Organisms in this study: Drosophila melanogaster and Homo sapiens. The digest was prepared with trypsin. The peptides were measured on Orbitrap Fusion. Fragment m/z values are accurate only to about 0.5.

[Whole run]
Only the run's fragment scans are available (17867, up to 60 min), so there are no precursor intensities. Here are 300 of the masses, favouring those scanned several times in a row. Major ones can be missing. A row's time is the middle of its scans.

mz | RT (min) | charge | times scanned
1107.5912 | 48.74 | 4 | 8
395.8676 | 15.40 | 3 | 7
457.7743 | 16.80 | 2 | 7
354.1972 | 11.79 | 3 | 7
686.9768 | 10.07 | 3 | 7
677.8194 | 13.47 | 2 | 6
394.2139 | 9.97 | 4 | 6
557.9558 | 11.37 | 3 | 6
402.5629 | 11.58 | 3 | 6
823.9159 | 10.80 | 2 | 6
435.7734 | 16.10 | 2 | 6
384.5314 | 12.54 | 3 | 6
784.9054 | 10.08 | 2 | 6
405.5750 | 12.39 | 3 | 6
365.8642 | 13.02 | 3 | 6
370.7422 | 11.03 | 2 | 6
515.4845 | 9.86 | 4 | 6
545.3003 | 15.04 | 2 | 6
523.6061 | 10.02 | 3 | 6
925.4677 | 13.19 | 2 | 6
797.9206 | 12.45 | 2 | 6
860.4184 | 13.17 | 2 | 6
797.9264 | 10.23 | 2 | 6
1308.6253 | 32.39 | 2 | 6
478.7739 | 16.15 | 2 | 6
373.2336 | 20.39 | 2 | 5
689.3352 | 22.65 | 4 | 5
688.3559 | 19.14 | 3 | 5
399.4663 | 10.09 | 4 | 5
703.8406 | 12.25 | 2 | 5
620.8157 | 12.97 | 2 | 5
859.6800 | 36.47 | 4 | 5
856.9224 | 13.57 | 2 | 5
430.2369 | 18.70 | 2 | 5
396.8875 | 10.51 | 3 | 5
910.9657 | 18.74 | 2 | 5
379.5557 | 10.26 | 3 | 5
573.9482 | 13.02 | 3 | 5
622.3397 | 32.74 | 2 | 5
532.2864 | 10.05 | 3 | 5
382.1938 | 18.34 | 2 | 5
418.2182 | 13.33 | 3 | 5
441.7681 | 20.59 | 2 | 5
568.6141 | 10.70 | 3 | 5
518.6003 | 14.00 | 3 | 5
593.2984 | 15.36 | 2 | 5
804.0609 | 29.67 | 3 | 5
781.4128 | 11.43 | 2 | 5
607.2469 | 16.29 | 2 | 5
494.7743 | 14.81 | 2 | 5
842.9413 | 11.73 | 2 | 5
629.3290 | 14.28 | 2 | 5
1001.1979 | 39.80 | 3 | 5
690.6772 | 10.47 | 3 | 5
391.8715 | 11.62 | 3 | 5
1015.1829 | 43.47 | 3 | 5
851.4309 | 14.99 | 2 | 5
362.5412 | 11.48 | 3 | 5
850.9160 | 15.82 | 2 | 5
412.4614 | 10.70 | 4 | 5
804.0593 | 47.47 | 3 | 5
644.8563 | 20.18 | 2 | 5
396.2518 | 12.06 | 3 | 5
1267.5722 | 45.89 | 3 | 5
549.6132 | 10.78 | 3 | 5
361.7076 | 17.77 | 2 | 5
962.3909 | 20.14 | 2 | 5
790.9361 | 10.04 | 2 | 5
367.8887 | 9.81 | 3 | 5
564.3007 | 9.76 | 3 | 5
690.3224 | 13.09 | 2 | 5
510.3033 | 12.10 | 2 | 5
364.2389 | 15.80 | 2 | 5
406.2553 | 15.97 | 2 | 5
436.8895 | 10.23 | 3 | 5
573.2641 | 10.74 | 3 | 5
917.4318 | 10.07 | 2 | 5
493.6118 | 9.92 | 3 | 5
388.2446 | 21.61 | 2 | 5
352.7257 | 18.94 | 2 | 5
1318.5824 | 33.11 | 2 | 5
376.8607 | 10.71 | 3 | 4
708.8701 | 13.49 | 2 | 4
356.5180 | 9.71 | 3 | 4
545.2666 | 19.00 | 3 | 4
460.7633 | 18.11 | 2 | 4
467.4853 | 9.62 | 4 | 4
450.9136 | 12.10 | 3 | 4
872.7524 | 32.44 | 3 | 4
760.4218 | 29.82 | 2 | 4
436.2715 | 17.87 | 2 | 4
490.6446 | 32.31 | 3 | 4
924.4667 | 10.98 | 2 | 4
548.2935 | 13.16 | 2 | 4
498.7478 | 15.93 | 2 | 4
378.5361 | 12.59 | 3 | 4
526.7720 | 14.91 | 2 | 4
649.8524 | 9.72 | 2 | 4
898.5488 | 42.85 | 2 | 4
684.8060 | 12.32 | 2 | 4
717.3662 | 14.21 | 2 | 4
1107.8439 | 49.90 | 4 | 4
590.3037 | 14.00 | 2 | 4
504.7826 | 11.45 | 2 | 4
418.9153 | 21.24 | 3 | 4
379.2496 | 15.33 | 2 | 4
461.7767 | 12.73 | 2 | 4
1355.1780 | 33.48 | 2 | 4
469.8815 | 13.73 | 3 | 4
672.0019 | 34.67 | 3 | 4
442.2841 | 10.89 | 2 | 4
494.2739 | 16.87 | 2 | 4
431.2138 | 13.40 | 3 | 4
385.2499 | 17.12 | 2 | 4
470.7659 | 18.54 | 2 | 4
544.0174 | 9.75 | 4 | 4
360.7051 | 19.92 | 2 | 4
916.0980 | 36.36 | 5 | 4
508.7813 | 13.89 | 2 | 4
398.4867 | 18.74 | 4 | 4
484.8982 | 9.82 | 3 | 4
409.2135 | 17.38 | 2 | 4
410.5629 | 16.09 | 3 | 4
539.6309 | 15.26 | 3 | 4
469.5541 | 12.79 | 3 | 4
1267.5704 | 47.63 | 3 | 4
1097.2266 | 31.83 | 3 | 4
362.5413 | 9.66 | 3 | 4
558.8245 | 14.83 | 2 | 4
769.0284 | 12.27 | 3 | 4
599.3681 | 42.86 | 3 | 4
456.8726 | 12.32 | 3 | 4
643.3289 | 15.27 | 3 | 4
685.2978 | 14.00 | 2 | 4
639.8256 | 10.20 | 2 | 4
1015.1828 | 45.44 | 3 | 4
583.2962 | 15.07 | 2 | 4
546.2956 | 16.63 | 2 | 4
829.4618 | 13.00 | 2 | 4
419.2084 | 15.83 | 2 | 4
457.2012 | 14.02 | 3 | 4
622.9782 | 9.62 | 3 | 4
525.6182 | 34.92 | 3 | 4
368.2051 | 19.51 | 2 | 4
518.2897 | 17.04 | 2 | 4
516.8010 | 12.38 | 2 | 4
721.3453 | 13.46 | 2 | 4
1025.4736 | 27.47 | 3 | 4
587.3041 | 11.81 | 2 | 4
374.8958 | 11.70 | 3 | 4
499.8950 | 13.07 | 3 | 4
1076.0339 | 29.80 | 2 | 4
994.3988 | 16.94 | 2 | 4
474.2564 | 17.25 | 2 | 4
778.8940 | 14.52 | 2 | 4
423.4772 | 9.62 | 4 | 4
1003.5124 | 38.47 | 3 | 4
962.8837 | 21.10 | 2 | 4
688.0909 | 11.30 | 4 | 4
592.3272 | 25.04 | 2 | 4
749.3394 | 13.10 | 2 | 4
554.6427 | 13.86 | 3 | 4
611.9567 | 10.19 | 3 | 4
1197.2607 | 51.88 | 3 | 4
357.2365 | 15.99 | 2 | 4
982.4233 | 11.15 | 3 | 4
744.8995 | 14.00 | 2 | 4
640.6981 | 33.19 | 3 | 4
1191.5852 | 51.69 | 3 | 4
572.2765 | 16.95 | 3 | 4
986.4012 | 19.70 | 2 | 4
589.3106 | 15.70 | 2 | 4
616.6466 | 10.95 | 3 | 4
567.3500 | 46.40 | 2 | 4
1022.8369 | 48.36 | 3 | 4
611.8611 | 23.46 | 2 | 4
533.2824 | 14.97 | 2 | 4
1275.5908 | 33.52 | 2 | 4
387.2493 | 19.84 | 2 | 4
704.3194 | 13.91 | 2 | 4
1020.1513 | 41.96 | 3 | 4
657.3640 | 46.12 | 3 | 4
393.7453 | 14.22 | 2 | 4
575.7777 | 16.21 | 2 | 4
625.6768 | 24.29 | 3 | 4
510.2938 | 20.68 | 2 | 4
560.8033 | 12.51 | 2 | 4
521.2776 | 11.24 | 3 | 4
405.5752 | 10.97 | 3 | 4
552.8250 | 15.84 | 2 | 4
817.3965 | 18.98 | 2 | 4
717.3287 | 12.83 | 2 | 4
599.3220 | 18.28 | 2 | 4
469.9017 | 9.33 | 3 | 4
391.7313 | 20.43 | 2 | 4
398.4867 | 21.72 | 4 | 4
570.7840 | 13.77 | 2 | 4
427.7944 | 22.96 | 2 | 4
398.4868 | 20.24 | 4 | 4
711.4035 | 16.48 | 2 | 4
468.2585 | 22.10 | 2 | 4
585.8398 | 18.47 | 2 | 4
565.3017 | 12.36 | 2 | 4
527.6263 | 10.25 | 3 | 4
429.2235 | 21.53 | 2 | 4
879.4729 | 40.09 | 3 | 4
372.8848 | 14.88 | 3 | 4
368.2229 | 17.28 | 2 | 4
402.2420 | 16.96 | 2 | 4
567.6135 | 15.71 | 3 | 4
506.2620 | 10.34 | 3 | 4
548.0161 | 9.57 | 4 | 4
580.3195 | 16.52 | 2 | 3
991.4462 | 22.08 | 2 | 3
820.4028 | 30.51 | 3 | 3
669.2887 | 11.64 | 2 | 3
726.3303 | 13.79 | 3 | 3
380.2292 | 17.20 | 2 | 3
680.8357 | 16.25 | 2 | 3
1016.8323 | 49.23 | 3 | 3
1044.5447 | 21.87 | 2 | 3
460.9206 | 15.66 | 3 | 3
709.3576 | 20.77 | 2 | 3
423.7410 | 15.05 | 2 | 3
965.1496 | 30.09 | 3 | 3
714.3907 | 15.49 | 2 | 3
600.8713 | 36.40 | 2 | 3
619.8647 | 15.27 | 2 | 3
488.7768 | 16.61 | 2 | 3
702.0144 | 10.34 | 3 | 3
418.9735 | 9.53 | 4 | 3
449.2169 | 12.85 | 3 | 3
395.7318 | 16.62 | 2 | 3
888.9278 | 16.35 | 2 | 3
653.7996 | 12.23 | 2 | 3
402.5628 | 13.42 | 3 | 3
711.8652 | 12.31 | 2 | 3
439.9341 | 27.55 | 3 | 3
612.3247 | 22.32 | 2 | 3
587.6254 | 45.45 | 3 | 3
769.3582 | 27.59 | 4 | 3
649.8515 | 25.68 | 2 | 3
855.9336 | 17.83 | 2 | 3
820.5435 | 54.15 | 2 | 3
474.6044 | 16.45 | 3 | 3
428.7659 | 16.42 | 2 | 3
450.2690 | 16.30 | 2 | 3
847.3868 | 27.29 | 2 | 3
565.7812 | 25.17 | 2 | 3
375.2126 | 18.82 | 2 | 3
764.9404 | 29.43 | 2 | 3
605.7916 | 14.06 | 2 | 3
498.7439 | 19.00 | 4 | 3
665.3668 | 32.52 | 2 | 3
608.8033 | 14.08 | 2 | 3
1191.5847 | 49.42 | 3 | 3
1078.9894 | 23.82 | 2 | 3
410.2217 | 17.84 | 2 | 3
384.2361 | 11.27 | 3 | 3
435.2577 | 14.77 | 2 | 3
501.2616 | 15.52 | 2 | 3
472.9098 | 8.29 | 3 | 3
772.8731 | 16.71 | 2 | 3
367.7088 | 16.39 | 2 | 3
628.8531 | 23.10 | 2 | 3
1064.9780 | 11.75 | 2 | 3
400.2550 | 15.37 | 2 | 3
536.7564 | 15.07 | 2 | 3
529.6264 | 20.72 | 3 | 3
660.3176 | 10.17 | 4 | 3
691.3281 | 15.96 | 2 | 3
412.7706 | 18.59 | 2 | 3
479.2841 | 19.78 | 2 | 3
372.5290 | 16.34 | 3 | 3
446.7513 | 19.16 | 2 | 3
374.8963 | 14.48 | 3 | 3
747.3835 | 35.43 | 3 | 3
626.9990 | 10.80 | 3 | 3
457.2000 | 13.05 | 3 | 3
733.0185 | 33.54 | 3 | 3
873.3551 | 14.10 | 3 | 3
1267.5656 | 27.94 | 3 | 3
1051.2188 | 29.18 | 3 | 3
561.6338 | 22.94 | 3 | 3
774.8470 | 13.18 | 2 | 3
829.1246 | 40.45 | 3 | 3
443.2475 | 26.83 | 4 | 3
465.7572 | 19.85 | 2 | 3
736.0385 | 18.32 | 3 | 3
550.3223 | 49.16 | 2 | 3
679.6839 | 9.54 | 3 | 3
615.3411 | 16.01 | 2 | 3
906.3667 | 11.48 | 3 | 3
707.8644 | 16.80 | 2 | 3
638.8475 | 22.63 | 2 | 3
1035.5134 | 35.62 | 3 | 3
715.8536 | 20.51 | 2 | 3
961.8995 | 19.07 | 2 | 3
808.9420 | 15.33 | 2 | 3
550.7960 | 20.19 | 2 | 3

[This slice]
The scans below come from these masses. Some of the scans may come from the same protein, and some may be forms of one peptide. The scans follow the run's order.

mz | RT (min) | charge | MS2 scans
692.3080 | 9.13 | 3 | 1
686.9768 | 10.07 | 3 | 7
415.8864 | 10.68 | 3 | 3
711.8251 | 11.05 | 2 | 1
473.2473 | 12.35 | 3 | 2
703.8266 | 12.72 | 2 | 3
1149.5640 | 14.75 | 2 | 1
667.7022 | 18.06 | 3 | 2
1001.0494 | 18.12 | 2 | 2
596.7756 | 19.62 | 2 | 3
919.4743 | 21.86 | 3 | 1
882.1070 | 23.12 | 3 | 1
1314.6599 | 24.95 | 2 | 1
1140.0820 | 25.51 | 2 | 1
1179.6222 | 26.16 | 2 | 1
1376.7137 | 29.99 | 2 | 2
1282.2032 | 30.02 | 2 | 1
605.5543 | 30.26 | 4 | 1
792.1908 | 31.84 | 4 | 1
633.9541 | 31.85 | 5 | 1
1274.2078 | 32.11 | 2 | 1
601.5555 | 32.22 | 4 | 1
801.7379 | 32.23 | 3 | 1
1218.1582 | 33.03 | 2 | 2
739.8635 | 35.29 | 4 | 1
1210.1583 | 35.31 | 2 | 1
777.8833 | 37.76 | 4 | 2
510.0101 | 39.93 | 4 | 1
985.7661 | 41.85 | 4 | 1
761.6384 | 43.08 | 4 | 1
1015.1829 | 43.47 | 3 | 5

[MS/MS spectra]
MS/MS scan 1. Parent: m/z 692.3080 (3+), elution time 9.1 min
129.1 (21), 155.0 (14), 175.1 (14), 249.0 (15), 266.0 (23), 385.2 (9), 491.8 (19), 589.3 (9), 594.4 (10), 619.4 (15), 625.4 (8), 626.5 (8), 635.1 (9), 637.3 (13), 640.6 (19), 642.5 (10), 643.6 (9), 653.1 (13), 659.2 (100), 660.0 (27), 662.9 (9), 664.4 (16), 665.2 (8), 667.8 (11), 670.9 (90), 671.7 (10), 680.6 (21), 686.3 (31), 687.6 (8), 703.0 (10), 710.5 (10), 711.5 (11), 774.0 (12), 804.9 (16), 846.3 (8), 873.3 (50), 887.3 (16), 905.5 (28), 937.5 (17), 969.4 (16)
Proposed peptides: {"HQHM(ox)HDRDDLAAEQAER": 0.99}
Peak labels: 175.1 y1, 249.0 b2-NH3, 266.0 b2, 637.3 y11^2, 659.2 a5, 703.0 y6, 887.3 y8, 905.5 y15^2, 969.4 y16^2

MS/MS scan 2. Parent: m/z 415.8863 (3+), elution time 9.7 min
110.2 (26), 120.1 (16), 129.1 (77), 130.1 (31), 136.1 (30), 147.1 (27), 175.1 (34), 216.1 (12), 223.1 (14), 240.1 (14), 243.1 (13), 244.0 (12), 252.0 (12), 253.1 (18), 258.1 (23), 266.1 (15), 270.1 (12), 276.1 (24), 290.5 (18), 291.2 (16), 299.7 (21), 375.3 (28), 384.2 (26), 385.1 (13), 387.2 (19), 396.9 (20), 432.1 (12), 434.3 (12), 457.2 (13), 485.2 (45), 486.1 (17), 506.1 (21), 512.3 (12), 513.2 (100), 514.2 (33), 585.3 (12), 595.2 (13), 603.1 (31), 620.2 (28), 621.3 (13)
Proposed peptides: {"LRNEINTEEK": 0.99}
Peak labels: 129.1 y1-H2O, 136.1 b2^2, 147.1 y1, 253.1 b2-NH3, 258.1 y2-H2O, 270.1 b2, 276.1 y2, 384.2 b3, 506.1 y4, 513.2 b4, 514.2 b4+i, 620.2 y5, 621.3 y5+i

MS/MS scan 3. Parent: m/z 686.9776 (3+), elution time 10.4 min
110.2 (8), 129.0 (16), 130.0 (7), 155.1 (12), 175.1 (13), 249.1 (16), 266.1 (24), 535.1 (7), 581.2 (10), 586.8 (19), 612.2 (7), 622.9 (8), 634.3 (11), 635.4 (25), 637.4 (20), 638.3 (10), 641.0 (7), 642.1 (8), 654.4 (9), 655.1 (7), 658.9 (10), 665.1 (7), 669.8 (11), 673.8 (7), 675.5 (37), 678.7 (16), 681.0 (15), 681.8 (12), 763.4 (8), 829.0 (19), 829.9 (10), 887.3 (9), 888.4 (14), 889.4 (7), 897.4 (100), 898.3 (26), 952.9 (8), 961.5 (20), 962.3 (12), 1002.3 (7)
Relative to scan 1, the neutral mass is about 15.99 Da lighter. The peaks in common include scan 1's b2, y1, y8 and y11^2. Shifted by that mass, divided by the ion's charge: that scan's y15^2 to 897.4, y16^2 to 961.5.
Proposed peptides: {"HQHMHDRDDLAAEQAER": 0.99}
Peak labels: 110.2 Imm-H, 175.1 y1, 249.1 b2-NH3, 266.1 b2, 586.8 b9^2, 634.3 b10-H2O^2, 637.4 y11^2, 669.8 b11-H2O^2, 678.7 b11^2, 681.0 prec-H2O^3, 763.4 y13^2, 829.0 y14^2, 887.3 y8, 888.4 y15-H2O^2, 897.4 y15^2, 961.5 y16^2, 1002.3 y9

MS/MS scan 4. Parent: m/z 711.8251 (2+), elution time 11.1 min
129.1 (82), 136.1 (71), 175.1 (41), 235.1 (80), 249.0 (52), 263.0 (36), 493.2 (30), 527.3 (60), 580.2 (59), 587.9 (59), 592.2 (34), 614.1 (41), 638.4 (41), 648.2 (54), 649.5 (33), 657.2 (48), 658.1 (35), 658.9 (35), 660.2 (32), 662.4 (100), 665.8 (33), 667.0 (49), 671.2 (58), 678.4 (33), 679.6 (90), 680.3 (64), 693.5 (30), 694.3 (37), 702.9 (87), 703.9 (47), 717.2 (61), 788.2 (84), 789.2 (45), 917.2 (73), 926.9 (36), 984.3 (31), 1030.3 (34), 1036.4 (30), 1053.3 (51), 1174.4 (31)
Proposed peptides: {"M(ox)TGSLEAHSNGFR": 0.99}
Peak labels: 175.1 y1, 249.0 b2, 493.2 y4, 580.2 y5, 587.9 y11^2, 638.4 y12^2, 702.9 prec-H2O^2, 717.2 y6, 788.2 y7, 789.2 y7+i, 917.2 y8, 1030.3 y9, 1174.4 y11

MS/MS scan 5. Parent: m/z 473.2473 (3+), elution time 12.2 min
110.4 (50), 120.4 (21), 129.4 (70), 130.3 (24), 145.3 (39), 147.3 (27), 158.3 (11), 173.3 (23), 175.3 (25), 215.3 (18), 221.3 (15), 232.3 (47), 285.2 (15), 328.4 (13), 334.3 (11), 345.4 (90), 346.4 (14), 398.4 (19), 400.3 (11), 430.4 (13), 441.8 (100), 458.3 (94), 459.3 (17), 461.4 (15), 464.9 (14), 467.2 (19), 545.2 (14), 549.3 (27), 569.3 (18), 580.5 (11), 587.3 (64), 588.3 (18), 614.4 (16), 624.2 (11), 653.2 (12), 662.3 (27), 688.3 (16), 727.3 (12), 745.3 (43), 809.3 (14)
Proposed peptides: {"TAKEDQGTEILGR": 0.99}
Peak labels: 145.3 a2, 173.3 b2 or y3^2, 175.3 y1, 232.3 y2, 328.4 b6-H2O^2 or y3-NH3, 345.4 y3, 430.4 b4, 458.3 y4, 459.3 y4+i, 545.2 b5, 587.3 y5, 588.3 y5+i, 688.3 y6, 745.3 y7

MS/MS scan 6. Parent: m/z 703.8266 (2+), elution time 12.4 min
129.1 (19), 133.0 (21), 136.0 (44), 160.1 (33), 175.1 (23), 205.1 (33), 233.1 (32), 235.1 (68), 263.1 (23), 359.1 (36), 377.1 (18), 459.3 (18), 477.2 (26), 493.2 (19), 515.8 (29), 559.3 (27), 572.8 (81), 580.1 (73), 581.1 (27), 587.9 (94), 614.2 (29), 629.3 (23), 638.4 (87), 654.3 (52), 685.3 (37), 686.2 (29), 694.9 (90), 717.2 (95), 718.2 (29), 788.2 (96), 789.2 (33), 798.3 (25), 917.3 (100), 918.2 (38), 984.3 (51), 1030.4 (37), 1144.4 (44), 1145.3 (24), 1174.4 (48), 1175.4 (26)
Against scan 4, the neutral mass is about 16.00 Da lighter. Shared peaks include that scan's y5, y6, y7, y8, y9, y11, y11^2 and y12^2. Moved by the same mass: that scan's b2 to 233.1.
Proposed peptides: {"MTGSLEAHSNGFR": 0.99}
Peak labels: 175.1 y1, 205.1 a2, 233.1 b2, 359.1 y6^2, 377.1 b4, 459.3 y8^2, 493.2 y4, 515.8 y9^2, 559.3 y10^2, 580.1 y5, 581.1 y5+i, 587.9 y11^2, 629.3 y12-H2O^2, 638.4 y12^2, 694.9 prec-H2O^2, 717.2 y6, 718.2 y6+i, 788.2 y7, 789.2 y7+i, 917.3 y8, 918.2 y8+i, 1030.4 y9, 1174.4 y11, 1175.4 y11+i

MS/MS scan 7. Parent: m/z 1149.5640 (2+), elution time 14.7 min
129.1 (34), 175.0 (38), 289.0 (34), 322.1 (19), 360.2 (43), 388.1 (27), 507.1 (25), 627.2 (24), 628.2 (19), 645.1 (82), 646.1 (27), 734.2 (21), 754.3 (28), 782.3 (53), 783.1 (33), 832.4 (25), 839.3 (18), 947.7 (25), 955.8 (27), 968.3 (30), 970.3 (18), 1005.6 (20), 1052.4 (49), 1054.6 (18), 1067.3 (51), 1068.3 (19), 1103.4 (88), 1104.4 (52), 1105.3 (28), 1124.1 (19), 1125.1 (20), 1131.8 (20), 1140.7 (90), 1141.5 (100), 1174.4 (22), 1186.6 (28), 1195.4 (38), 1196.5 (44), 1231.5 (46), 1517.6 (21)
Proposed peptides: {"SSNVKEHGEVGAPSANLNNAFR": 0.99}
Peak labels: 175.0 y1, 289.0 b3, 322.1 y2, 388.1 b4, 507.1 y4, 627.2 b6-H2O, 645.1 b6, 646.1 b6+i, 734.2 y6, 754.3 a7, 782.3 b7, 783.1 b7+i, 839.3 b8, 955.8 y18^2, 968.3 b9, 1005.6 y19^2, 1067.3 b10, 1068.3 b10+i, 1103.4 y10, 1104.4 y10+i, 1140.7 prec-H2O^2, 1141.5 prec-NH3^2, 1174.4 y11, 1195.4 b12, 1231.5 y12

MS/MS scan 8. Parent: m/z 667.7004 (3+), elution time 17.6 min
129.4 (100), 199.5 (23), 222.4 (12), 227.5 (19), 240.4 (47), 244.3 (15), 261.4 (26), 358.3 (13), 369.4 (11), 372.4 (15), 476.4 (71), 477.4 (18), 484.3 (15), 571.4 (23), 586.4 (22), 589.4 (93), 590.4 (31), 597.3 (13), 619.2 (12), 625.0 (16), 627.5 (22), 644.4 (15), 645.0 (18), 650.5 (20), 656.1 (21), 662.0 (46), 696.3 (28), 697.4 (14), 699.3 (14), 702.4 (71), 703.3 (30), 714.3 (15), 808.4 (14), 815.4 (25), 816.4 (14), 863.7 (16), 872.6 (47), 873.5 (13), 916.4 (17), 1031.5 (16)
Proposed peptides: {"EKEDLVKQDTLILSQNK": 0.99}
Peak labels: 129.4 b2^2, 476.4 y4, 477.4 y4+i, 484.3 b4-H2O, 571.4 y10-H2O^2 or y5-H2O, 589.4 y5, 590.4 y5+i, 597.3 b5-H2O, 625.0 y16^3, 644.4 y11^2, 650.5 b11^2, 662.0 prec-H2O^3, 696.3 b6-H2O, 697.4 b6-H2O+i, 702.4 y6, 703.3 y6+i, 714.3 b6, 808.4 y14^2, 815.4 y7, 816.4 y7+i, 863.7 y15-H2O^2, 872.6 y15^2, 916.4 y8, 1031.5 y9

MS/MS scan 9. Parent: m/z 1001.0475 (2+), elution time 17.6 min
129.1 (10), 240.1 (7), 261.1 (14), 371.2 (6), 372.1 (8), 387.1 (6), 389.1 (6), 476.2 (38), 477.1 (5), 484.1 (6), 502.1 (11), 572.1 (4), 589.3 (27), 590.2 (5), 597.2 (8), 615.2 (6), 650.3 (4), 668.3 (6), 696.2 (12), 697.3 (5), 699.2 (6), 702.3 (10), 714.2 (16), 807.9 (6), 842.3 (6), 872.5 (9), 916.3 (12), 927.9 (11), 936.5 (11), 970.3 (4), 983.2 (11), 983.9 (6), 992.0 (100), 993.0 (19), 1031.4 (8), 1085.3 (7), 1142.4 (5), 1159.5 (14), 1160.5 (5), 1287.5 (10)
Same neutral mass as scan 8, at another charge and at about the same time. Recurring here: scan 8's b11^2, y4, y5, y6, y8, y9, y14^2 and y15^2.
Proposed peptides: {"EKEDLVKQDTLILSQNK": 0.99}
Peak labels: 129.1 y1-H2O, 240.1 b2-H2O, 261.1 y2, 371.2 y3-H2O, 372.1 y3-NH3, 387.1 b3, 389.1 y3, 476.2 y4, 477.1 y4+i, 484.1 b4-H2O, 502.1 b4, 572.1 y5-NH3, 589.3 y5, 590.2 y5+i, 597.2 b5-H2O, 615.2 b5, 650.3 b11^2, 696.2 b6-H2O, 702.3 y6, 714.2 b6, 807.9 y14^2, 842.3 b7, 872.5 y15^2, 916.3 y8, 936.5 y16^2, 970.3 b8, 992.0 prec-H2O^2, 1031.4 y9, 1085.3 b9, 1142.4 y10-NH3, 1159.5 y10, 1160.5 y10+i, 1287.5 y11

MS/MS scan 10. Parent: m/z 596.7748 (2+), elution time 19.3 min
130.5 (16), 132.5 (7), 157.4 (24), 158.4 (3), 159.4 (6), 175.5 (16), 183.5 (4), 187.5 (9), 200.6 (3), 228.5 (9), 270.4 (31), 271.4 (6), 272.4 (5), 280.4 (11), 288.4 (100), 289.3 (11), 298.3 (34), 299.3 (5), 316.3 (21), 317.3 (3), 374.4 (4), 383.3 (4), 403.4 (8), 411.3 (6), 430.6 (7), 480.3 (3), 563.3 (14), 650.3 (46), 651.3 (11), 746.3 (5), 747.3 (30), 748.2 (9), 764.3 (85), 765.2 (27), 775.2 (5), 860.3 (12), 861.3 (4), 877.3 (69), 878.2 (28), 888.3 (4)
Proposed peptides: {"EWLNSC(cam)DIR": 0.99}
Peak labels: 159.4 Imm-W, 270.4 y2-H2O, 288.4 y2, 298.3 b2-H2O, 316.3 b2, 403.4 y3, 411.3 b3-H2O, 563.3 y4, 650.3 y5, 651.3 y5+i, 746.3 y6-H2O, 764.3 y6, 765.2 y6+i, 877.3 y7, 878.2 y7+i, 888.3 b7-NH3

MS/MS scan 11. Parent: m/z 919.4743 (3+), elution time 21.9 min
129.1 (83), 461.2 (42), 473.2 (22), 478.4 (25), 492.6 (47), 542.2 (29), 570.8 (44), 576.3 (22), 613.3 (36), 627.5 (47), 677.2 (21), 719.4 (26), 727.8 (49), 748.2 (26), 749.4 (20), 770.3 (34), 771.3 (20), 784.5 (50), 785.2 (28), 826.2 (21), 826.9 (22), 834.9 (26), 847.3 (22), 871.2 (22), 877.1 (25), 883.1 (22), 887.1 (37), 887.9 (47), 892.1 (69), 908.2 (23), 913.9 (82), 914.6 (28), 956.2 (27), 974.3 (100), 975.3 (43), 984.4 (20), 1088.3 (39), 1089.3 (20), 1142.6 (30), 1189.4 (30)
Proposed peptides: {"KNMVFNLHVGISNLTNPEATDKEGK": 0.99}
Peak labels: 461.2 y4, 473.2 b4, 492.6 b8^2, 542.2 b9^2, 570.8 b10^2, 576.3 y5, 627.5 b17^3 or b11^2, 677.2 y6, 727.8 b13^2, 748.2 y7, 784.5 b14^2, 834.9 b15^2, 847.3 b7, 877.1 y8, 883.1 b16-H2O^2 or b16-NH3^2, 887.1 y17^2, 892.1 b16^2, 974.3 y9, 975.3 y9+i, 984.4 b8, 1088.3 y10, 1089.3 y10+i, 1142.6 y21^2, 1189.4 y11

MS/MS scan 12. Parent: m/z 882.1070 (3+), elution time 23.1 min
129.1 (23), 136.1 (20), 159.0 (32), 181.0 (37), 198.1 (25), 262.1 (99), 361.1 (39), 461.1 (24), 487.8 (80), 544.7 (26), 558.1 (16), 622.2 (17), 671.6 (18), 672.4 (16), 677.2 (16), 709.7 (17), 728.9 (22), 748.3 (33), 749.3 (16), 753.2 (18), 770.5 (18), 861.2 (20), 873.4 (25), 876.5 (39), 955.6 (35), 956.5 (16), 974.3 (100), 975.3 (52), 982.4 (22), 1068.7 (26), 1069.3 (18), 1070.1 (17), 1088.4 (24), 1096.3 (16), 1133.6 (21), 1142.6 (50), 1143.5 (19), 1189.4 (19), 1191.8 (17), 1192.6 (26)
Against scan 11, the neutral mass is about 112.10 Da lighter. Shared peaks include scan 11's y4, y6, y7, y9, y10, y11 and y21^2. Shifted by that mass, divided by the ion's charge: scan 11's b4 to 361.1 (b3 here), b13^2 to 671.6 (b12^2 here).
Proposed peptides: {"NM(ox)VFNLHVGISNLTNPEATDKEGK": 0.99}
Peak labels: 129.1 y1-H2O, 181.0 b3^2, 262.1 b2, 361.1 b3, 461.1 y4, 487.8 y9^2, 544.7 y10^2, 622.2 b5, 671.6 b12^2, 677.2 y6, 748.3 y7, 749.3 y7+i, 955.6 y18^2, 974.3 y9, 975.3 y9+i, 1069.3 y20^2, 1088.4 y10, 1133.6 y21-H2O^2, 1142.6 y21^2, 1189.4 y11, 1192.6 y22^2

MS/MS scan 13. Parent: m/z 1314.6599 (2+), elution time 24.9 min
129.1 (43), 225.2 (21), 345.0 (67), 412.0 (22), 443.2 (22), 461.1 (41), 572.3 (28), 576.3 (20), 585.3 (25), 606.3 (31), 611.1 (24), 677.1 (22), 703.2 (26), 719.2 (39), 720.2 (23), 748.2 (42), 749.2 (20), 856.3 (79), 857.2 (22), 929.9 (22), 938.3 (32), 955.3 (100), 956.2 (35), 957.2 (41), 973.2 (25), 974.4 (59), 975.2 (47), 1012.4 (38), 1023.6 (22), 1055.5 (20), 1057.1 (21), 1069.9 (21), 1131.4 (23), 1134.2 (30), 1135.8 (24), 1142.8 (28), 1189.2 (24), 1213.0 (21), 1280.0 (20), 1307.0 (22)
Compared with scan 12, the neutral mass is about 15.99 Da lighter. The peaks in common include that scan's y4, y6, y7 and y9. Shifted by that mass: scan 12's b3 to 345.0, b5 to 606.3.
Proposed peptides: {"NMVFNLHVGISNLTNPEATDKEGK": 0.99}
Peak labels: 345.0 b3, 443.2 y4-H2O, 461.1 y4, 576.3 y5, 606.3 b5, 677.1 y6, 719.2 b6, 720.2 b6+i, 748.2 y7, 749.2 y7+i, 856.3 b7, 857.2 b7+i, 938.3 b8-NH3, 955.3 b8, 956.2 b8+i, 974.4 y9, 1012.4 b9, 1213.0 b22^2

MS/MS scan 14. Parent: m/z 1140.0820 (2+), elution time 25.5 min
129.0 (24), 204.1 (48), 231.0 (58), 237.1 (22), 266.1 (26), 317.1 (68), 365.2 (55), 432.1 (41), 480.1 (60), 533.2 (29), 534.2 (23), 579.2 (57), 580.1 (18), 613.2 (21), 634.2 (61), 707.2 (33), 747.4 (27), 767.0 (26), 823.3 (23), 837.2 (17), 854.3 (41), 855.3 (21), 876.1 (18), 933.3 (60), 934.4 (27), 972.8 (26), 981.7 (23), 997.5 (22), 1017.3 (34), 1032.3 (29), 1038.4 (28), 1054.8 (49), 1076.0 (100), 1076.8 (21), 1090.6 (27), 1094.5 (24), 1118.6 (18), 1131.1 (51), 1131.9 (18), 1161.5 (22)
Proposed peptides: {"KHVDVQFYTEVGEITTDLGK": 0.99}
Peak labels: 129.0 y1-H2O, 204.1 y2, 266.1 b2, 317.1 y3, 365.2 b3, 432.1 y4, 480.1 b4, 533.2 y5, 579.2 b5, 580.1 b5+i, 634.2 y6, 707.2 b6, 747.4 y7, 767.0 b13^2, 823.3 b14^2, 837.2 b7-NH3, 854.3 b7, 855.3 b7+i, 876.1 y8, 933.3 y9, 934.4 y9+i, 1017.3 b8, 1032.3 y10, 1038.4 b18^2, 1076.0 y19^2, 1090.6 a9, 1118.6 b9, 1131.1 prec-H2O^2, 1161.5 y11

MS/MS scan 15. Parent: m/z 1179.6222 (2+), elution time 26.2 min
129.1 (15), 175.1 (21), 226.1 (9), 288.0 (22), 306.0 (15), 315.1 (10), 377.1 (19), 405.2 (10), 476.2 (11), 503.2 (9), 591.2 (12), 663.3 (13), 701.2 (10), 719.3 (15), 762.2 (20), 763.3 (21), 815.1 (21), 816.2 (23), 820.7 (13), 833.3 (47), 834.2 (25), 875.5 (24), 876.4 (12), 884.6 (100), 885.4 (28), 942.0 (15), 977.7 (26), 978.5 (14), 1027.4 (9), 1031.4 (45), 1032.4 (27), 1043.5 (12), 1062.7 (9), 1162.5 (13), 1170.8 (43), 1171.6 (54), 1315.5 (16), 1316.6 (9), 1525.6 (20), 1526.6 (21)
Proposed peptides: {"FSAVADKNPLHFGVIVC(cam)SLGAR": 0.99}
Peak labels: 175.1 y1, 288.0 b3-H2O, 306.0 b3, 377.1 a4, 405.2 b4, 476.2 b5, 503.2 y5, 591.2 b6, 663.3 y6, 701.2 b7-H2O, 719.3 b7, 762.2 y7, 763.3 y14^2, 815.1 b8-H2O, 816.2 b8-NH3, 833.3 b8, 834.2 b8+i, 875.5 y8 or y16-H2O^2, 884.6 y16^2, 942.0 y17^2, 977.7 y18^2, 1027.4 y19^2, 1031.4 y10, 1032.4 y10+i, 1043.5 b10, 1062.7 y20^2, 1162.5 b11-H2O, 1170.8 prec-H2O^2, 1171.6 prec-NH3^2, 1315.5 y12, 1316.6 y12+i, 1525.6 y14, 1526.6 y14+i

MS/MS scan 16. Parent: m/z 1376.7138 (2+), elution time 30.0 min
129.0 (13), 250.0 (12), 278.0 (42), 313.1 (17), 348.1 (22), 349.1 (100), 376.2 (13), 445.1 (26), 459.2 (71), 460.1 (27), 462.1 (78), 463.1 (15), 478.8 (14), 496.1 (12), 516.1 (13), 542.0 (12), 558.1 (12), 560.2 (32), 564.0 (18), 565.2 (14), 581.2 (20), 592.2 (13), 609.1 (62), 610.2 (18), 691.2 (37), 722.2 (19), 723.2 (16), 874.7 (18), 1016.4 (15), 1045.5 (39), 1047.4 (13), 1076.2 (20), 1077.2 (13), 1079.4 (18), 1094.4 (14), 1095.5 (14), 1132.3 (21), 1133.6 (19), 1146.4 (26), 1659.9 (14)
Proposed peptides: {"NYALFIGDTVLVGEQSPASVMTPSKK": 0.90}
Peak labels: 129.0 y1-H2O, 250.0 a2, 278.0 b2, 349.1 b3, 445.1 b4-NH3, 459.2 y4, 460.1 y4+i, 462.1 b4, 463.1 b4+i, 560.2 y5, 581.2 a5, 592.2 b5-NH3, 609.1 b5, 610.2 b5+i, 691.2 y6, 722.2 b6, 1016.4 y20^2, 1045.5 y10, 1094.4 b10, 1132.3 y11

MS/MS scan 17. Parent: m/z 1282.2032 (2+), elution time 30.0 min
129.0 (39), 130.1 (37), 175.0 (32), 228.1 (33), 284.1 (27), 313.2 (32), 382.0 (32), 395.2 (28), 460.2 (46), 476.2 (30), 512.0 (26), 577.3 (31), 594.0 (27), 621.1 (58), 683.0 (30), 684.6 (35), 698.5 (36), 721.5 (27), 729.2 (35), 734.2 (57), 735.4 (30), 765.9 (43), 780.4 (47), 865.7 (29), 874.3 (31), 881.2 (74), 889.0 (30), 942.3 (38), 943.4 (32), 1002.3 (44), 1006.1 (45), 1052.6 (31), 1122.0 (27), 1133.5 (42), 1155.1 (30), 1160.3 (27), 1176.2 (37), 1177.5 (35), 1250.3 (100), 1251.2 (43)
Proposed peptides: {"KYETVIM(ox)PVFGIQVPFHISTIK": 0.90}
Peak labels: 129.0 y1-H2O, 621.1 b5, 734.2 b6, 735.4 b6+i, 881.2 b7, 942.3 y8

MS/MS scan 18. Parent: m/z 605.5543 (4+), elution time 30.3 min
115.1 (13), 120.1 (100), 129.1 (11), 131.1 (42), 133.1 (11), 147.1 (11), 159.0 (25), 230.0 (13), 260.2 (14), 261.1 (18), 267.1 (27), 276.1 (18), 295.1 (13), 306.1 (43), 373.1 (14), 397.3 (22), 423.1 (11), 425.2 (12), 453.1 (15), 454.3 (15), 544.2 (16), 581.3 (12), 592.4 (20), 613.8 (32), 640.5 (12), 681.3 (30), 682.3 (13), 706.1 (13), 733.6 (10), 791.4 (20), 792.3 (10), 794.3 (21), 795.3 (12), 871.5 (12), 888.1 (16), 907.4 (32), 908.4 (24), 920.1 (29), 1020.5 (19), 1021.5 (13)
Proposed peptides: {"SAFFQPC(cam)DGEM(ox)IILLHFHLK": 0.99}
Peak labels: 120.1 Imm-F, 129.1 y1-H2O, 131.1 a2, 147.1 y1, 159.0 b2, 260.2 y2, 306.1 b3, 397.3 y3, 425.2 a4, 453.1 b4, 544.2 y4, 581.3 b5, 613.8 y15^3, 681.3 y5, 682.3 y5+i, 791.4 y13^2, 794.3 y6, 795.3 y6+i, 871.5 y14^2, 907.4 y7, 920.1 y15^2, 1020.5 y8, 1021.5 y8+i

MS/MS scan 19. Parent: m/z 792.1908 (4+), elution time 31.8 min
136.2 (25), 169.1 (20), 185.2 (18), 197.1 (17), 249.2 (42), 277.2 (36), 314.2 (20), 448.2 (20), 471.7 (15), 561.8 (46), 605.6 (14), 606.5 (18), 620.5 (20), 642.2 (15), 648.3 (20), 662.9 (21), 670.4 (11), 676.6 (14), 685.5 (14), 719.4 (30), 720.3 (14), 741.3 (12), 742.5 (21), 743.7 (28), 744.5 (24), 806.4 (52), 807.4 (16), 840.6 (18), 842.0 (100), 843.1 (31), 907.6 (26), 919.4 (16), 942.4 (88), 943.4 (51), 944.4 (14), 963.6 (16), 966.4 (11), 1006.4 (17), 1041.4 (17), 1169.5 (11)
Proposed peptides: {"LYVDKKYETVIMPVFGIQVPFHISTIK": 0.99}
Peak labels: 136.2 Imm-Y, 249.2 a2, 277.2 b2, 448.2 y4, 471.7 y8^2, 561.8 y15^3, 605.6 y16^3, 620.5 b10^2, 642.2 y11^2, 719.4 a6, 742.5 b12^2 or b19^3, 743.7 y13^2, 840.6 b14^2, 842.0 y15^2, 907.6 y16^2, 942.4 y8, 943.4 y8+i, 1041.4 y9, 1169.5 y10

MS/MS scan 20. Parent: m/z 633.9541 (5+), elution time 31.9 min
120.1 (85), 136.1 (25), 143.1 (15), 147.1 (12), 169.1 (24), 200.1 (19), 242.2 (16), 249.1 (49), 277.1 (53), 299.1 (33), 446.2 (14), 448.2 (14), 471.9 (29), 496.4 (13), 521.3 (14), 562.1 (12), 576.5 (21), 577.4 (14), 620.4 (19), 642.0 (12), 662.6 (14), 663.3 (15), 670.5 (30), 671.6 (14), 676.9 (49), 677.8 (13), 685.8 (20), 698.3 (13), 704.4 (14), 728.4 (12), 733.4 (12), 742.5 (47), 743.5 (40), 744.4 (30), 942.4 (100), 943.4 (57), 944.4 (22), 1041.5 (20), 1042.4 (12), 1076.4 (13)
The same neutral mass as scan 19, at another charge and at about the same time. Recurring here: scan 19's b2, b10^2, y4, y8, y8^2, y9 and y11^2.
Proposed peptides: {"LYVDKKYETVIMPVFGIQVPFHISTIK": 0.90}
Peak labels: 120.1 Imm-F, 136.1 Imm-Y, 147.1 y1, 242.2 y2-H2O, 249.1 a2, 277.1 b2, 448.2 y4, 471.9 y8^2, 496.4 y13^3, 521.3 y9^2, 620.4 b10^2, 642.0 y11^2, 670.5 y12^2, 676.9 b11^2, 698.3 y6, 742.5 b12^2, 942.4 y8, 943.4 y8+i, 1041.5 y9, 1042.4 y9+i

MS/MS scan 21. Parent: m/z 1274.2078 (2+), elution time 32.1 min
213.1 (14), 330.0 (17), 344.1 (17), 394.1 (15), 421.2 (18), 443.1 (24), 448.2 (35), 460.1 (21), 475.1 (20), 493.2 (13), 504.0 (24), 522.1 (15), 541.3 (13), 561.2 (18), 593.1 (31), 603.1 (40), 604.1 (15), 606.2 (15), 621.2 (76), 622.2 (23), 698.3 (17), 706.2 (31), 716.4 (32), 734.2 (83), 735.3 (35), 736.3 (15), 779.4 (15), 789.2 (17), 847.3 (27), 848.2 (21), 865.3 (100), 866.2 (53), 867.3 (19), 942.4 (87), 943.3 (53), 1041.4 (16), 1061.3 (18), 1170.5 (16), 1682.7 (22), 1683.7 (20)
Compared with scan 17, this peptide measures about 15.99 Da lighter. Shared peaks include scan 17's b5, b6 and y8. Moved by the same mass: that scan's b7 to 865.3.
Proposed peptides: {"KYETVIMPVFGIQVPFHISTIK": 0.99}
Peak labels: 344.1 y3-NH3, 421.2 b3, 448.2 y4, 504.0 b4-H2O, 522.1 b4, 561.2 y5, 593.1 a5, 603.1 b5-H2O, 621.2 b5, 622.2 b5+i, 698.3 y6, 706.2 a6, 716.4 b6-H2O, 734.2 b6, 735.3 b6+i, 847.3 b7-H2O, 865.3 b7, 866.2 b7+i, 942.4 y8, 943.3 y8+i, 1041.4 y9, 1061.3 b9, 1682.7 y15, 1683.7 y15+i

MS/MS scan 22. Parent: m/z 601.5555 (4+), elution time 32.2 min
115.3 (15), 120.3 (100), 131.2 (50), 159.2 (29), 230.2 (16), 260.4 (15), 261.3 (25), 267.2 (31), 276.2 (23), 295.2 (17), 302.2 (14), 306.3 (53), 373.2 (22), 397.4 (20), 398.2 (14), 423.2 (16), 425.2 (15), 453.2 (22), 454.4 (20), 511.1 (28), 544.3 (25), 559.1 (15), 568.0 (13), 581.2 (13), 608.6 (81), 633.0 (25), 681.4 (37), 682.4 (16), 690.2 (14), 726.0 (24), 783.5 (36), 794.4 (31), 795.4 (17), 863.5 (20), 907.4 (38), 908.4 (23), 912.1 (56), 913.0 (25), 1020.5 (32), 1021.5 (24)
Relative to scan 18, the neutral mass is about 16.00 Da lighter. Shared peaks include scan 18's b5, y2, y3, y4, y5, y6, y7 and y8. Moved by the same mass, divided by the ion's charge: scan 18's y13^2 to 783.5, y14^2 to 863.5, y15^2 to 912.1, y15^3 to 608.6.
Proposed peptides: {"SAFFQPC(cam)DGEMIILLHFHLK": 0.99}
Peak labels: 120.3 Imm-F, 159.2 b2, 260.4 y2, 306.3 b3, 397.4 y3, 425.2 a4, 453.2 b4, 511.1 y8^2, 544.3 y4, 581.2 b5, 608.6 y15^3, 633.0 y10^2, 681.4 y5, 682.4 y5+i, 726.0 y12^2, 783.5 y13^2, 794.4 y6, 795.4 y6+i, 863.5 y14^2, 907.4 y7, 908.4 y7+i, 912.1 y15^2, 1020.5 y8, 1021.5 y8+i

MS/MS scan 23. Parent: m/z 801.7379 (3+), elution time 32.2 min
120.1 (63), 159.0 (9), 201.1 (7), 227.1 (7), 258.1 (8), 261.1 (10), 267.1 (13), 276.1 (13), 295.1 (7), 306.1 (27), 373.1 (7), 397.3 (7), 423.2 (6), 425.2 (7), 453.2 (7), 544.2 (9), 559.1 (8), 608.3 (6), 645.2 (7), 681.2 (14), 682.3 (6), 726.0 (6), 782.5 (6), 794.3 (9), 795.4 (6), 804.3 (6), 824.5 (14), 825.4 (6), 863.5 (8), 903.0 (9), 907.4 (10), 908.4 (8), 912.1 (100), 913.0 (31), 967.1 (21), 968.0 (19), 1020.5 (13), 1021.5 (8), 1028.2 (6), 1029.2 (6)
Same neutral mass as scan 22, at another charge and at about the same time. Shared peaks include scan 22's y5, y6, y7, y8, y12^2, y14^2, y15^2 and y15^3.
Proposed peptides: {"SAFFQPC(cam)DGEMIILLHFHLK": 0.99}
Peak labels: 120.1 Imm-F, 159.0 b2, 227.1 b4^2, 306.1 b3, 397.3 y3, 425.2 a4, 453.2 b4, 544.2 y4, 608.3 y15^3, 681.2 y5, 682.3 y5+i, 726.0 y12^2, 794.3 y6, 863.5 y14^2, 903.0 y15-H2O^2, 907.4 y7, 912.1 y15^2, 967.1 y16-H2O^2, 1020.5 y8, 1021.5 y8+i

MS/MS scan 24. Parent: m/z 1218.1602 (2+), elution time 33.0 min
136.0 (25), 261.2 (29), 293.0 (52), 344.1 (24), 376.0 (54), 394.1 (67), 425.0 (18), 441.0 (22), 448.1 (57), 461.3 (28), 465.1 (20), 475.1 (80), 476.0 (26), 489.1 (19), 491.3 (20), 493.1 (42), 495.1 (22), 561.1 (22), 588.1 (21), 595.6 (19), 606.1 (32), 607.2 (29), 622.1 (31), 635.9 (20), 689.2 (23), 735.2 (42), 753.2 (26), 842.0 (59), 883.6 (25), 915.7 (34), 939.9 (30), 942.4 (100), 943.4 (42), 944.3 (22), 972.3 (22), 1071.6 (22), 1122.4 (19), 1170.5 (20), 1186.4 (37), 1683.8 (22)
Compared with scan 17, the neutral mass is about 128.09 Da lighter. Recurring here: scan 17's y8. Shifted by that mass: scan 17's b5 to 493.1 (b4 here), b6 to 606.1 (b5 here), b7 to 753.2 (b6 here).
Proposed peptides: {"YETVIM(ox)PVFGIQVPFHISTIK": 0.90}
Peak labels: 293.0 b2, 344.1 y3-NH3, 376.0 b3-H2O, 394.1 b3, 448.1 y4, 465.1 a4, 475.1 b4-H2O, 476.0 b4-H2O+i, 493.1 b4, 561.1 y5, 588.1 b5-H2O, 606.1 b5, 735.2 b6-H2O, 753.2 b6, 842.0 y15^2, 915.7 y16^2, 942.4 y8, 943.4 y8+i, 972.3 y17^2

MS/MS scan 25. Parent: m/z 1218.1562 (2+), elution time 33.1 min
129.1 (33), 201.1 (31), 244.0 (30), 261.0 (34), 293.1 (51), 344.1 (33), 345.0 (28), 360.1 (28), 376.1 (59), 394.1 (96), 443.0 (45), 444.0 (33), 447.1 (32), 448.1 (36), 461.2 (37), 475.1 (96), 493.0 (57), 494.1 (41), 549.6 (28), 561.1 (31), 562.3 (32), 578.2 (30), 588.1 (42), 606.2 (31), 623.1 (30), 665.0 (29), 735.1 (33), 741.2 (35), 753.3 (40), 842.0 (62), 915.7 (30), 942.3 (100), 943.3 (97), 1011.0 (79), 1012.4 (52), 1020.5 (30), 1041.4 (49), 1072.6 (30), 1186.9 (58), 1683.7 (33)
The same precursor as scan 24 and at about the same time. Recurring here: scan 24's b4, b5, b6, y4, y5, y8, y15^2 and y16^2.
Proposed peptides: {"YETVIM(ox)PVFGIQVPFHISTIK": 0.90}
Peak labels: 129.1 y1-H2O, 293.1 b2, 376.1 b3-H2O, 394.1 b3, 448.1 y4, 475.1 b4-H2O, 493.0 b4, 561.1 y5, 578.2 a5, 588.1 b5-H2O, 606.2 b5, 735.1 b6-H2O or y13-H2O^2, 753.3 b6, 842.0 y15^2, 915.7 y16^2, 942.3 y8, 1041.4 y9, 1072.6 y19^2

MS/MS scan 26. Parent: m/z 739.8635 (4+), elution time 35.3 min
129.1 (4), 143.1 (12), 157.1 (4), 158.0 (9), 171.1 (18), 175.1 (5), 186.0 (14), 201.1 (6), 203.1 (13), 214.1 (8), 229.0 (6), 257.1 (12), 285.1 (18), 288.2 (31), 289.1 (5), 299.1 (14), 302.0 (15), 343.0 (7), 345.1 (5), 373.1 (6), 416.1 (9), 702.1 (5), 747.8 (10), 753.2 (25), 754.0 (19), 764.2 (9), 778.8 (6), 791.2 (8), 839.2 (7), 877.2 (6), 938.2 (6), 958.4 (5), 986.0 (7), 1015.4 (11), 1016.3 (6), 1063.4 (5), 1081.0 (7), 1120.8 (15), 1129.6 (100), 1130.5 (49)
Relative to scan 10, the neutral mass is about 1763.89 Da heavier. The peaks in common include scan 10's y2, y6 and y7.
Proposed peptides: {"VAMVNAIPMNMLDHVKEWLNSC(cam)DIR": 0.99}
Peak labels: 143.1 a2, 157.1 y1-H2O, 158.0 y1-NH3, 171.1 b2, 175.1 y1, 201.1 b4^2, 288.2 y2, 302.0 b3, 373.1 a4, 764.2 y6, 778.8 y12^2, 791.2 y19^3, 877.2 y7, 958.4 y15^2, 1015.4 y16^2, 1063.4 y8, 1081.0 y17^2, 1120.8 y18-H2O^2 or y18-NH3^2, 1129.6 y18^2

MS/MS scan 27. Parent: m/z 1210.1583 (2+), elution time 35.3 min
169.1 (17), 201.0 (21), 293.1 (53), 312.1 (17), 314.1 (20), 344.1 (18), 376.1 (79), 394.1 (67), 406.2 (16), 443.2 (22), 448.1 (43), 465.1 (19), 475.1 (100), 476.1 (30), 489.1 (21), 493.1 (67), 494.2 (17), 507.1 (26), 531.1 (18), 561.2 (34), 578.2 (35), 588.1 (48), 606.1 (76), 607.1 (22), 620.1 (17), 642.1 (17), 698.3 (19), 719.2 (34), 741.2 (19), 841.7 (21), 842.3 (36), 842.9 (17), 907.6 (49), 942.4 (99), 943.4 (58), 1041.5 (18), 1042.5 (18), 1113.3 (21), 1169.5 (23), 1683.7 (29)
Compared with scan 25, the neutral mass is about 16.00 Da lighter. Shared peaks include that scan's b3, b4, b5, y4, y5, y8, y9 and y15^2. Shifted by that mass, divided by the ion's charge: that scan's y16^2 to 907.6.
Proposed peptides: {"YETVIMPVFGIQVPFHISTIK": 0.99}
Peak labels: 293.1 b2, 344.1 y3-NH3, 376.1 b3-H2O, 394.1 b3, 448.1 y4, 465.1 a4, 475.1 b4-H2O, 476.1 b4-H2O+i, 493.1 b4, 494.2 b4+i, 561.2 y5, 578.2 a5, 588.1 b5-H2O, 606.1 b5, 607.1 b5+i, 642.1 y11^2, 698.3 y6, 719.2 b6-H2O, 842.3 y15^2, 907.6 y16^2, 942.4 y8, 943.4 y8+i, 1041.5 y9, 1169.5 y10

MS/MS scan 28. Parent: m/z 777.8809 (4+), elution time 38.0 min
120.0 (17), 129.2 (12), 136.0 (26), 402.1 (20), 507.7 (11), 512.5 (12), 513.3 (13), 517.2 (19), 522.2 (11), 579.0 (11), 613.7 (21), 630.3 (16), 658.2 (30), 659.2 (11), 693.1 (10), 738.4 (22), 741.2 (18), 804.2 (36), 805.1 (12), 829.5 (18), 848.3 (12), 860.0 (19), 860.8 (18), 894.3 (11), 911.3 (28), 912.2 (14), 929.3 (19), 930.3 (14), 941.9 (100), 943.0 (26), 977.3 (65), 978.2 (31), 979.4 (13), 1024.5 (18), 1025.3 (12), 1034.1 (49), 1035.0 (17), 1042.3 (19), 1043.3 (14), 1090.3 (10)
Proposed peptides: {"FEHVDISTIIAYLMC(cam)PKDESEIN(deam)NIR": 0.90, "FEHVDISTIIAYLMC(cam)PKDESEINN(deam)IR": 0.05}
Peak labels (first sequence): 120.0 Imm-F, 136.0 Imm-Y, 402.1 y3, 517.2 y4, 522.2 b9^2, 613.7 b11^2, 630.3 y5, 658.2 y11^2, 738.4 y12^2, 741.2 b6, 804.2 y13^2, 911.3 b8-H2O, 912.2 b8-H2O+i, 929.3 b8, 930.3 b8+i, 941.9 y15^2, 977.3 y16^2, 1024.5 b9-H2O, 1025.3 b9-H2O+i, 1034.1 y17^2, 1042.3 b9, 1043.3 b9+i, 1090.3 y9 or y18^2

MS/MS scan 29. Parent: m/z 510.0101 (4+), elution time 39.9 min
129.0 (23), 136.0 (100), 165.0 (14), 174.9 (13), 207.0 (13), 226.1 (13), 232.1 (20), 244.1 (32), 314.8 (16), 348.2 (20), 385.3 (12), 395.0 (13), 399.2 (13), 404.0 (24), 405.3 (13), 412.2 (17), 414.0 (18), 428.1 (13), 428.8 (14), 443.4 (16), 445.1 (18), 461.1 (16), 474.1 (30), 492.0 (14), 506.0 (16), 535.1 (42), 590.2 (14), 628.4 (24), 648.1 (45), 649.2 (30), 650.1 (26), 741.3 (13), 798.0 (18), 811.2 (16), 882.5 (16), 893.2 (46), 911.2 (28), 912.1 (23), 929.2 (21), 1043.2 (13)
Proposed peptides: {"FEHVDISTIIAYLMC(cam)PK": 0.99}
Peak labels: 129.0 y1-H2O, 136.0 Imm-Y, 226.1 y2-H2O, 244.1 y2, 314.8 b5^2, 404.0 y3, 414.0 b3, 535.1 y4, 648.1 y5, 741.3 b6, 811.2 y6, 882.5 y7, 911.2 b8-H2O, 929.2 b8

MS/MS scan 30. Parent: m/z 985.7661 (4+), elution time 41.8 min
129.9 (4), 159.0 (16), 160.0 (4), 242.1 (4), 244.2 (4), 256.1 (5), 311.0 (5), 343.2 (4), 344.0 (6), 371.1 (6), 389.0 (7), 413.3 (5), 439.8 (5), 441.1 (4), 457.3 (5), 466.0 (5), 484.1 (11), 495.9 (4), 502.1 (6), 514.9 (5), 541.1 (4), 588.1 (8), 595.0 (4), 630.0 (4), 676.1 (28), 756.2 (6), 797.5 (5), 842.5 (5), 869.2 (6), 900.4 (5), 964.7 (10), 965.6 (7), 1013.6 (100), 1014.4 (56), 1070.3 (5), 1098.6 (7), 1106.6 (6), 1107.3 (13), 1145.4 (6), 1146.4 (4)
Proposed peptides: {"STVTLQPTSGSLVNLTEWPPFVITLDDVELVHFER": 0.90}
Peak labels: 159.0 Imm-W, 344.0 y5^2, 371.1 b4-H2O, 389.0 b4, 484.1 b5-H2O, 502.1 b5, 588.1 y4, 676.1 y17^3, 964.7 y16^2, 1013.6 y17^2, 1106.6 y18^2

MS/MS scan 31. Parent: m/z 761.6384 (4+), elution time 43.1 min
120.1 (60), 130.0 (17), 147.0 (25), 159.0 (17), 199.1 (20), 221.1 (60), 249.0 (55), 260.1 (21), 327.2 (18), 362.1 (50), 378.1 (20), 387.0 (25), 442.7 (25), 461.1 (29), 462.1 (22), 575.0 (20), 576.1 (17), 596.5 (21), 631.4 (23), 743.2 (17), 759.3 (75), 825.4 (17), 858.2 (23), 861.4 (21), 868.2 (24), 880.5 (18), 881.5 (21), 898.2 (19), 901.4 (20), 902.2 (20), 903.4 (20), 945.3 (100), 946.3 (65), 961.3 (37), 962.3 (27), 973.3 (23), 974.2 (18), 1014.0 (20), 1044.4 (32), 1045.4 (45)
Proposed peptides: {"TFLVNPTEAMQENYTFLVSVQEEILK": 0.99}
Peak labels: 120.1 Imm-F, 130.0 y1-NH3, 147.0 y1, 221.1 a2, 249.0 b2, 260.1 y2, 362.1 b3, 387.0 b7^2, 461.1 b4, 759.3 y6, 858.2 y7, 861.4 b15-H2O^2, 902.2 b8, 945.3 y8, 946.3 y8+i, 961.3 y16-H2O^2, 973.3 b9, 974.2 b9+i, 1044.4 y9

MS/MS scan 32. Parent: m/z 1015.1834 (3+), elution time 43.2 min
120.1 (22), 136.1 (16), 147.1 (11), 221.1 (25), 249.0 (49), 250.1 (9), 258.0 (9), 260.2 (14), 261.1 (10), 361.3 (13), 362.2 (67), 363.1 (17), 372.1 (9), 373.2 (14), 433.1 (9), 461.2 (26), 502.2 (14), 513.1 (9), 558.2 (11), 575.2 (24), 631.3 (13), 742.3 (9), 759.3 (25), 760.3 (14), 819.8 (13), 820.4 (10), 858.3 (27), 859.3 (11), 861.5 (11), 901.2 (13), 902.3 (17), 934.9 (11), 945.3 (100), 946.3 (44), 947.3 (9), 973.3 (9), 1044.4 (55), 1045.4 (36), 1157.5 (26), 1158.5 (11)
The same neutral mass as scan 31, at another charge and at about the same time. Recurring here: scan 31's b8, b9, y1, y2, y6, y7, y8 and y9.
Proposed peptides: {"TFLVNPTEAMQENYTFLVSVQEEILK": 0.99}
Peak labels: 120.1 Imm-F, 136.1 Imm-Y, 147.1 y1, 249.0 b2, 260.2 y2, 362.2 b3, 363.1 b3+i, 373.2 y3, 433.1 a4, 461.2 b4, 502.2 y4, 558.2 b5-NH3, 575.2 b5, 631.3 y5, 742.3 y6-NH3, 759.3 y6, 760.3 y6+i, 819.8 b14^2, 858.3 y7, 859.3 y7+i, 861.5 b15-H2O^2, 902.3 b8, 934.9 b16-H2O^2, 945.3 y8, 946.3 y8+i, 973.3 b9, 1044.4 y9, 1045.4 y9+i, 1157.5 y10, 1158.5 y10+i

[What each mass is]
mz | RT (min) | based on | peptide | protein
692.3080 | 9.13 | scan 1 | HQHM(ox)HDRDDLAAEQAER | dre4
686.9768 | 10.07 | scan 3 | HQHMHDRDDLAAEQAER | dre4
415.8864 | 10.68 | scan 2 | LRNEINTEEK | dre4
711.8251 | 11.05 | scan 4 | M(ox)TGSLEAHSNGFR | dre4
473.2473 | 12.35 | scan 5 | TAKEDQGTEILGR | dre4
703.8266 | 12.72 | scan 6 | MTGSLEAHSNGFR | dre4
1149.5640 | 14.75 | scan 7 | SSNVKEHGEVGAPSANLNNAFR | dre4
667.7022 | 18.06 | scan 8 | EKEDLVKQDTLILSQNK | dre4
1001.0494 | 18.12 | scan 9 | EKEDLVKQDTLILSQNK | dre4
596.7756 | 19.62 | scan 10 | EWLNSC(cam)DIR | dre4
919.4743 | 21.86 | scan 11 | KNMVFNLHVGISNLTNPEATDKEGK | dre4
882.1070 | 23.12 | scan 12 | NM(ox)VFNLHVGISNLTNPEATDKEGK | dre4
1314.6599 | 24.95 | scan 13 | NMVFNLHVGISNLTNPEATDKEGK | dre4
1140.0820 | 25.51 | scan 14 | KHVDVQFYTEVGEITTDLGK | dre4
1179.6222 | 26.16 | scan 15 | FSAVADKNPLHFGVIVC(cam)SLGAR | dre4
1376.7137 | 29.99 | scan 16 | NYALFIGDTVLVGEQSPASVMTPSKK | dre4
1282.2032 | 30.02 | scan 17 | KYETVIM(ox)PVFGIQVPFHISTIK | dre4
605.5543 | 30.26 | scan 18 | SAFFQPC(cam)DGEM(ox)IILLHFHLK | dre4
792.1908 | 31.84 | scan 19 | LYVDKKYETVIMPVFGIQVPFHISTIK | dre4
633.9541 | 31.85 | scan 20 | LYVDKKYETVIMPVFGIQVPFHISTIK | dre4
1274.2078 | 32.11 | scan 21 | KYETVIMPVFGIQVPFHISTIK | dre4
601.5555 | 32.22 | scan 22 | SAFFQPC(cam)DGEMIILLHFHLK | dre4
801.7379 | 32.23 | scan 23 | SAFFQPC(cam)DGEMIILLHFHLK | dre4
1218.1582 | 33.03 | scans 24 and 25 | YETVIM(ox)PVFGIQVPFHISTIK | dre4
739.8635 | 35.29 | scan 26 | VAMVNAIPMNMLDHVKEWLNSC(cam)DIR | dre4
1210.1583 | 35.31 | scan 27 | YETVIMPVFGIQVPFHISTIK | dre4
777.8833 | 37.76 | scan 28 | FEHVDISTIIAYLMC(cam)PKDESEIN(deam)NIR (site uncertain) | dre4
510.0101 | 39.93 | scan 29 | FEHVDISTIIAYLMC(cam)PK | dre4
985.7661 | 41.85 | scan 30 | STVTLQPTSGSLVNLTEWPPFVITLDDVELVHFER | dre4
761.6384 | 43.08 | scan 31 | TFLVNPTEAMQENYTFLVSVQEEILK | dre4
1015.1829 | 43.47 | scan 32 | TFLVNPTEAMQENYTFLVSVQEEILK | dre4

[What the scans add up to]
- Scans 1, 2, 3, 4, 5, 6, 7, 8, 9, 10, 11, 12, 13, 14, 15, 16, 17, 18, 19, 20, 21, 22, 23, 24, 25, 26, 27, 28, 29, 30, 31 and 32: 21 peptides of FACT complex subunit spt16 (dre4, Q8IRG6). These scans cover residues 160-185, 258-279, 290-315, 374-424, 447-459, 470-479, 535-561, 608-629, 647-663, 682-694, 712-731, 740-776, 819-853 and 874-898 of its 1083 residues.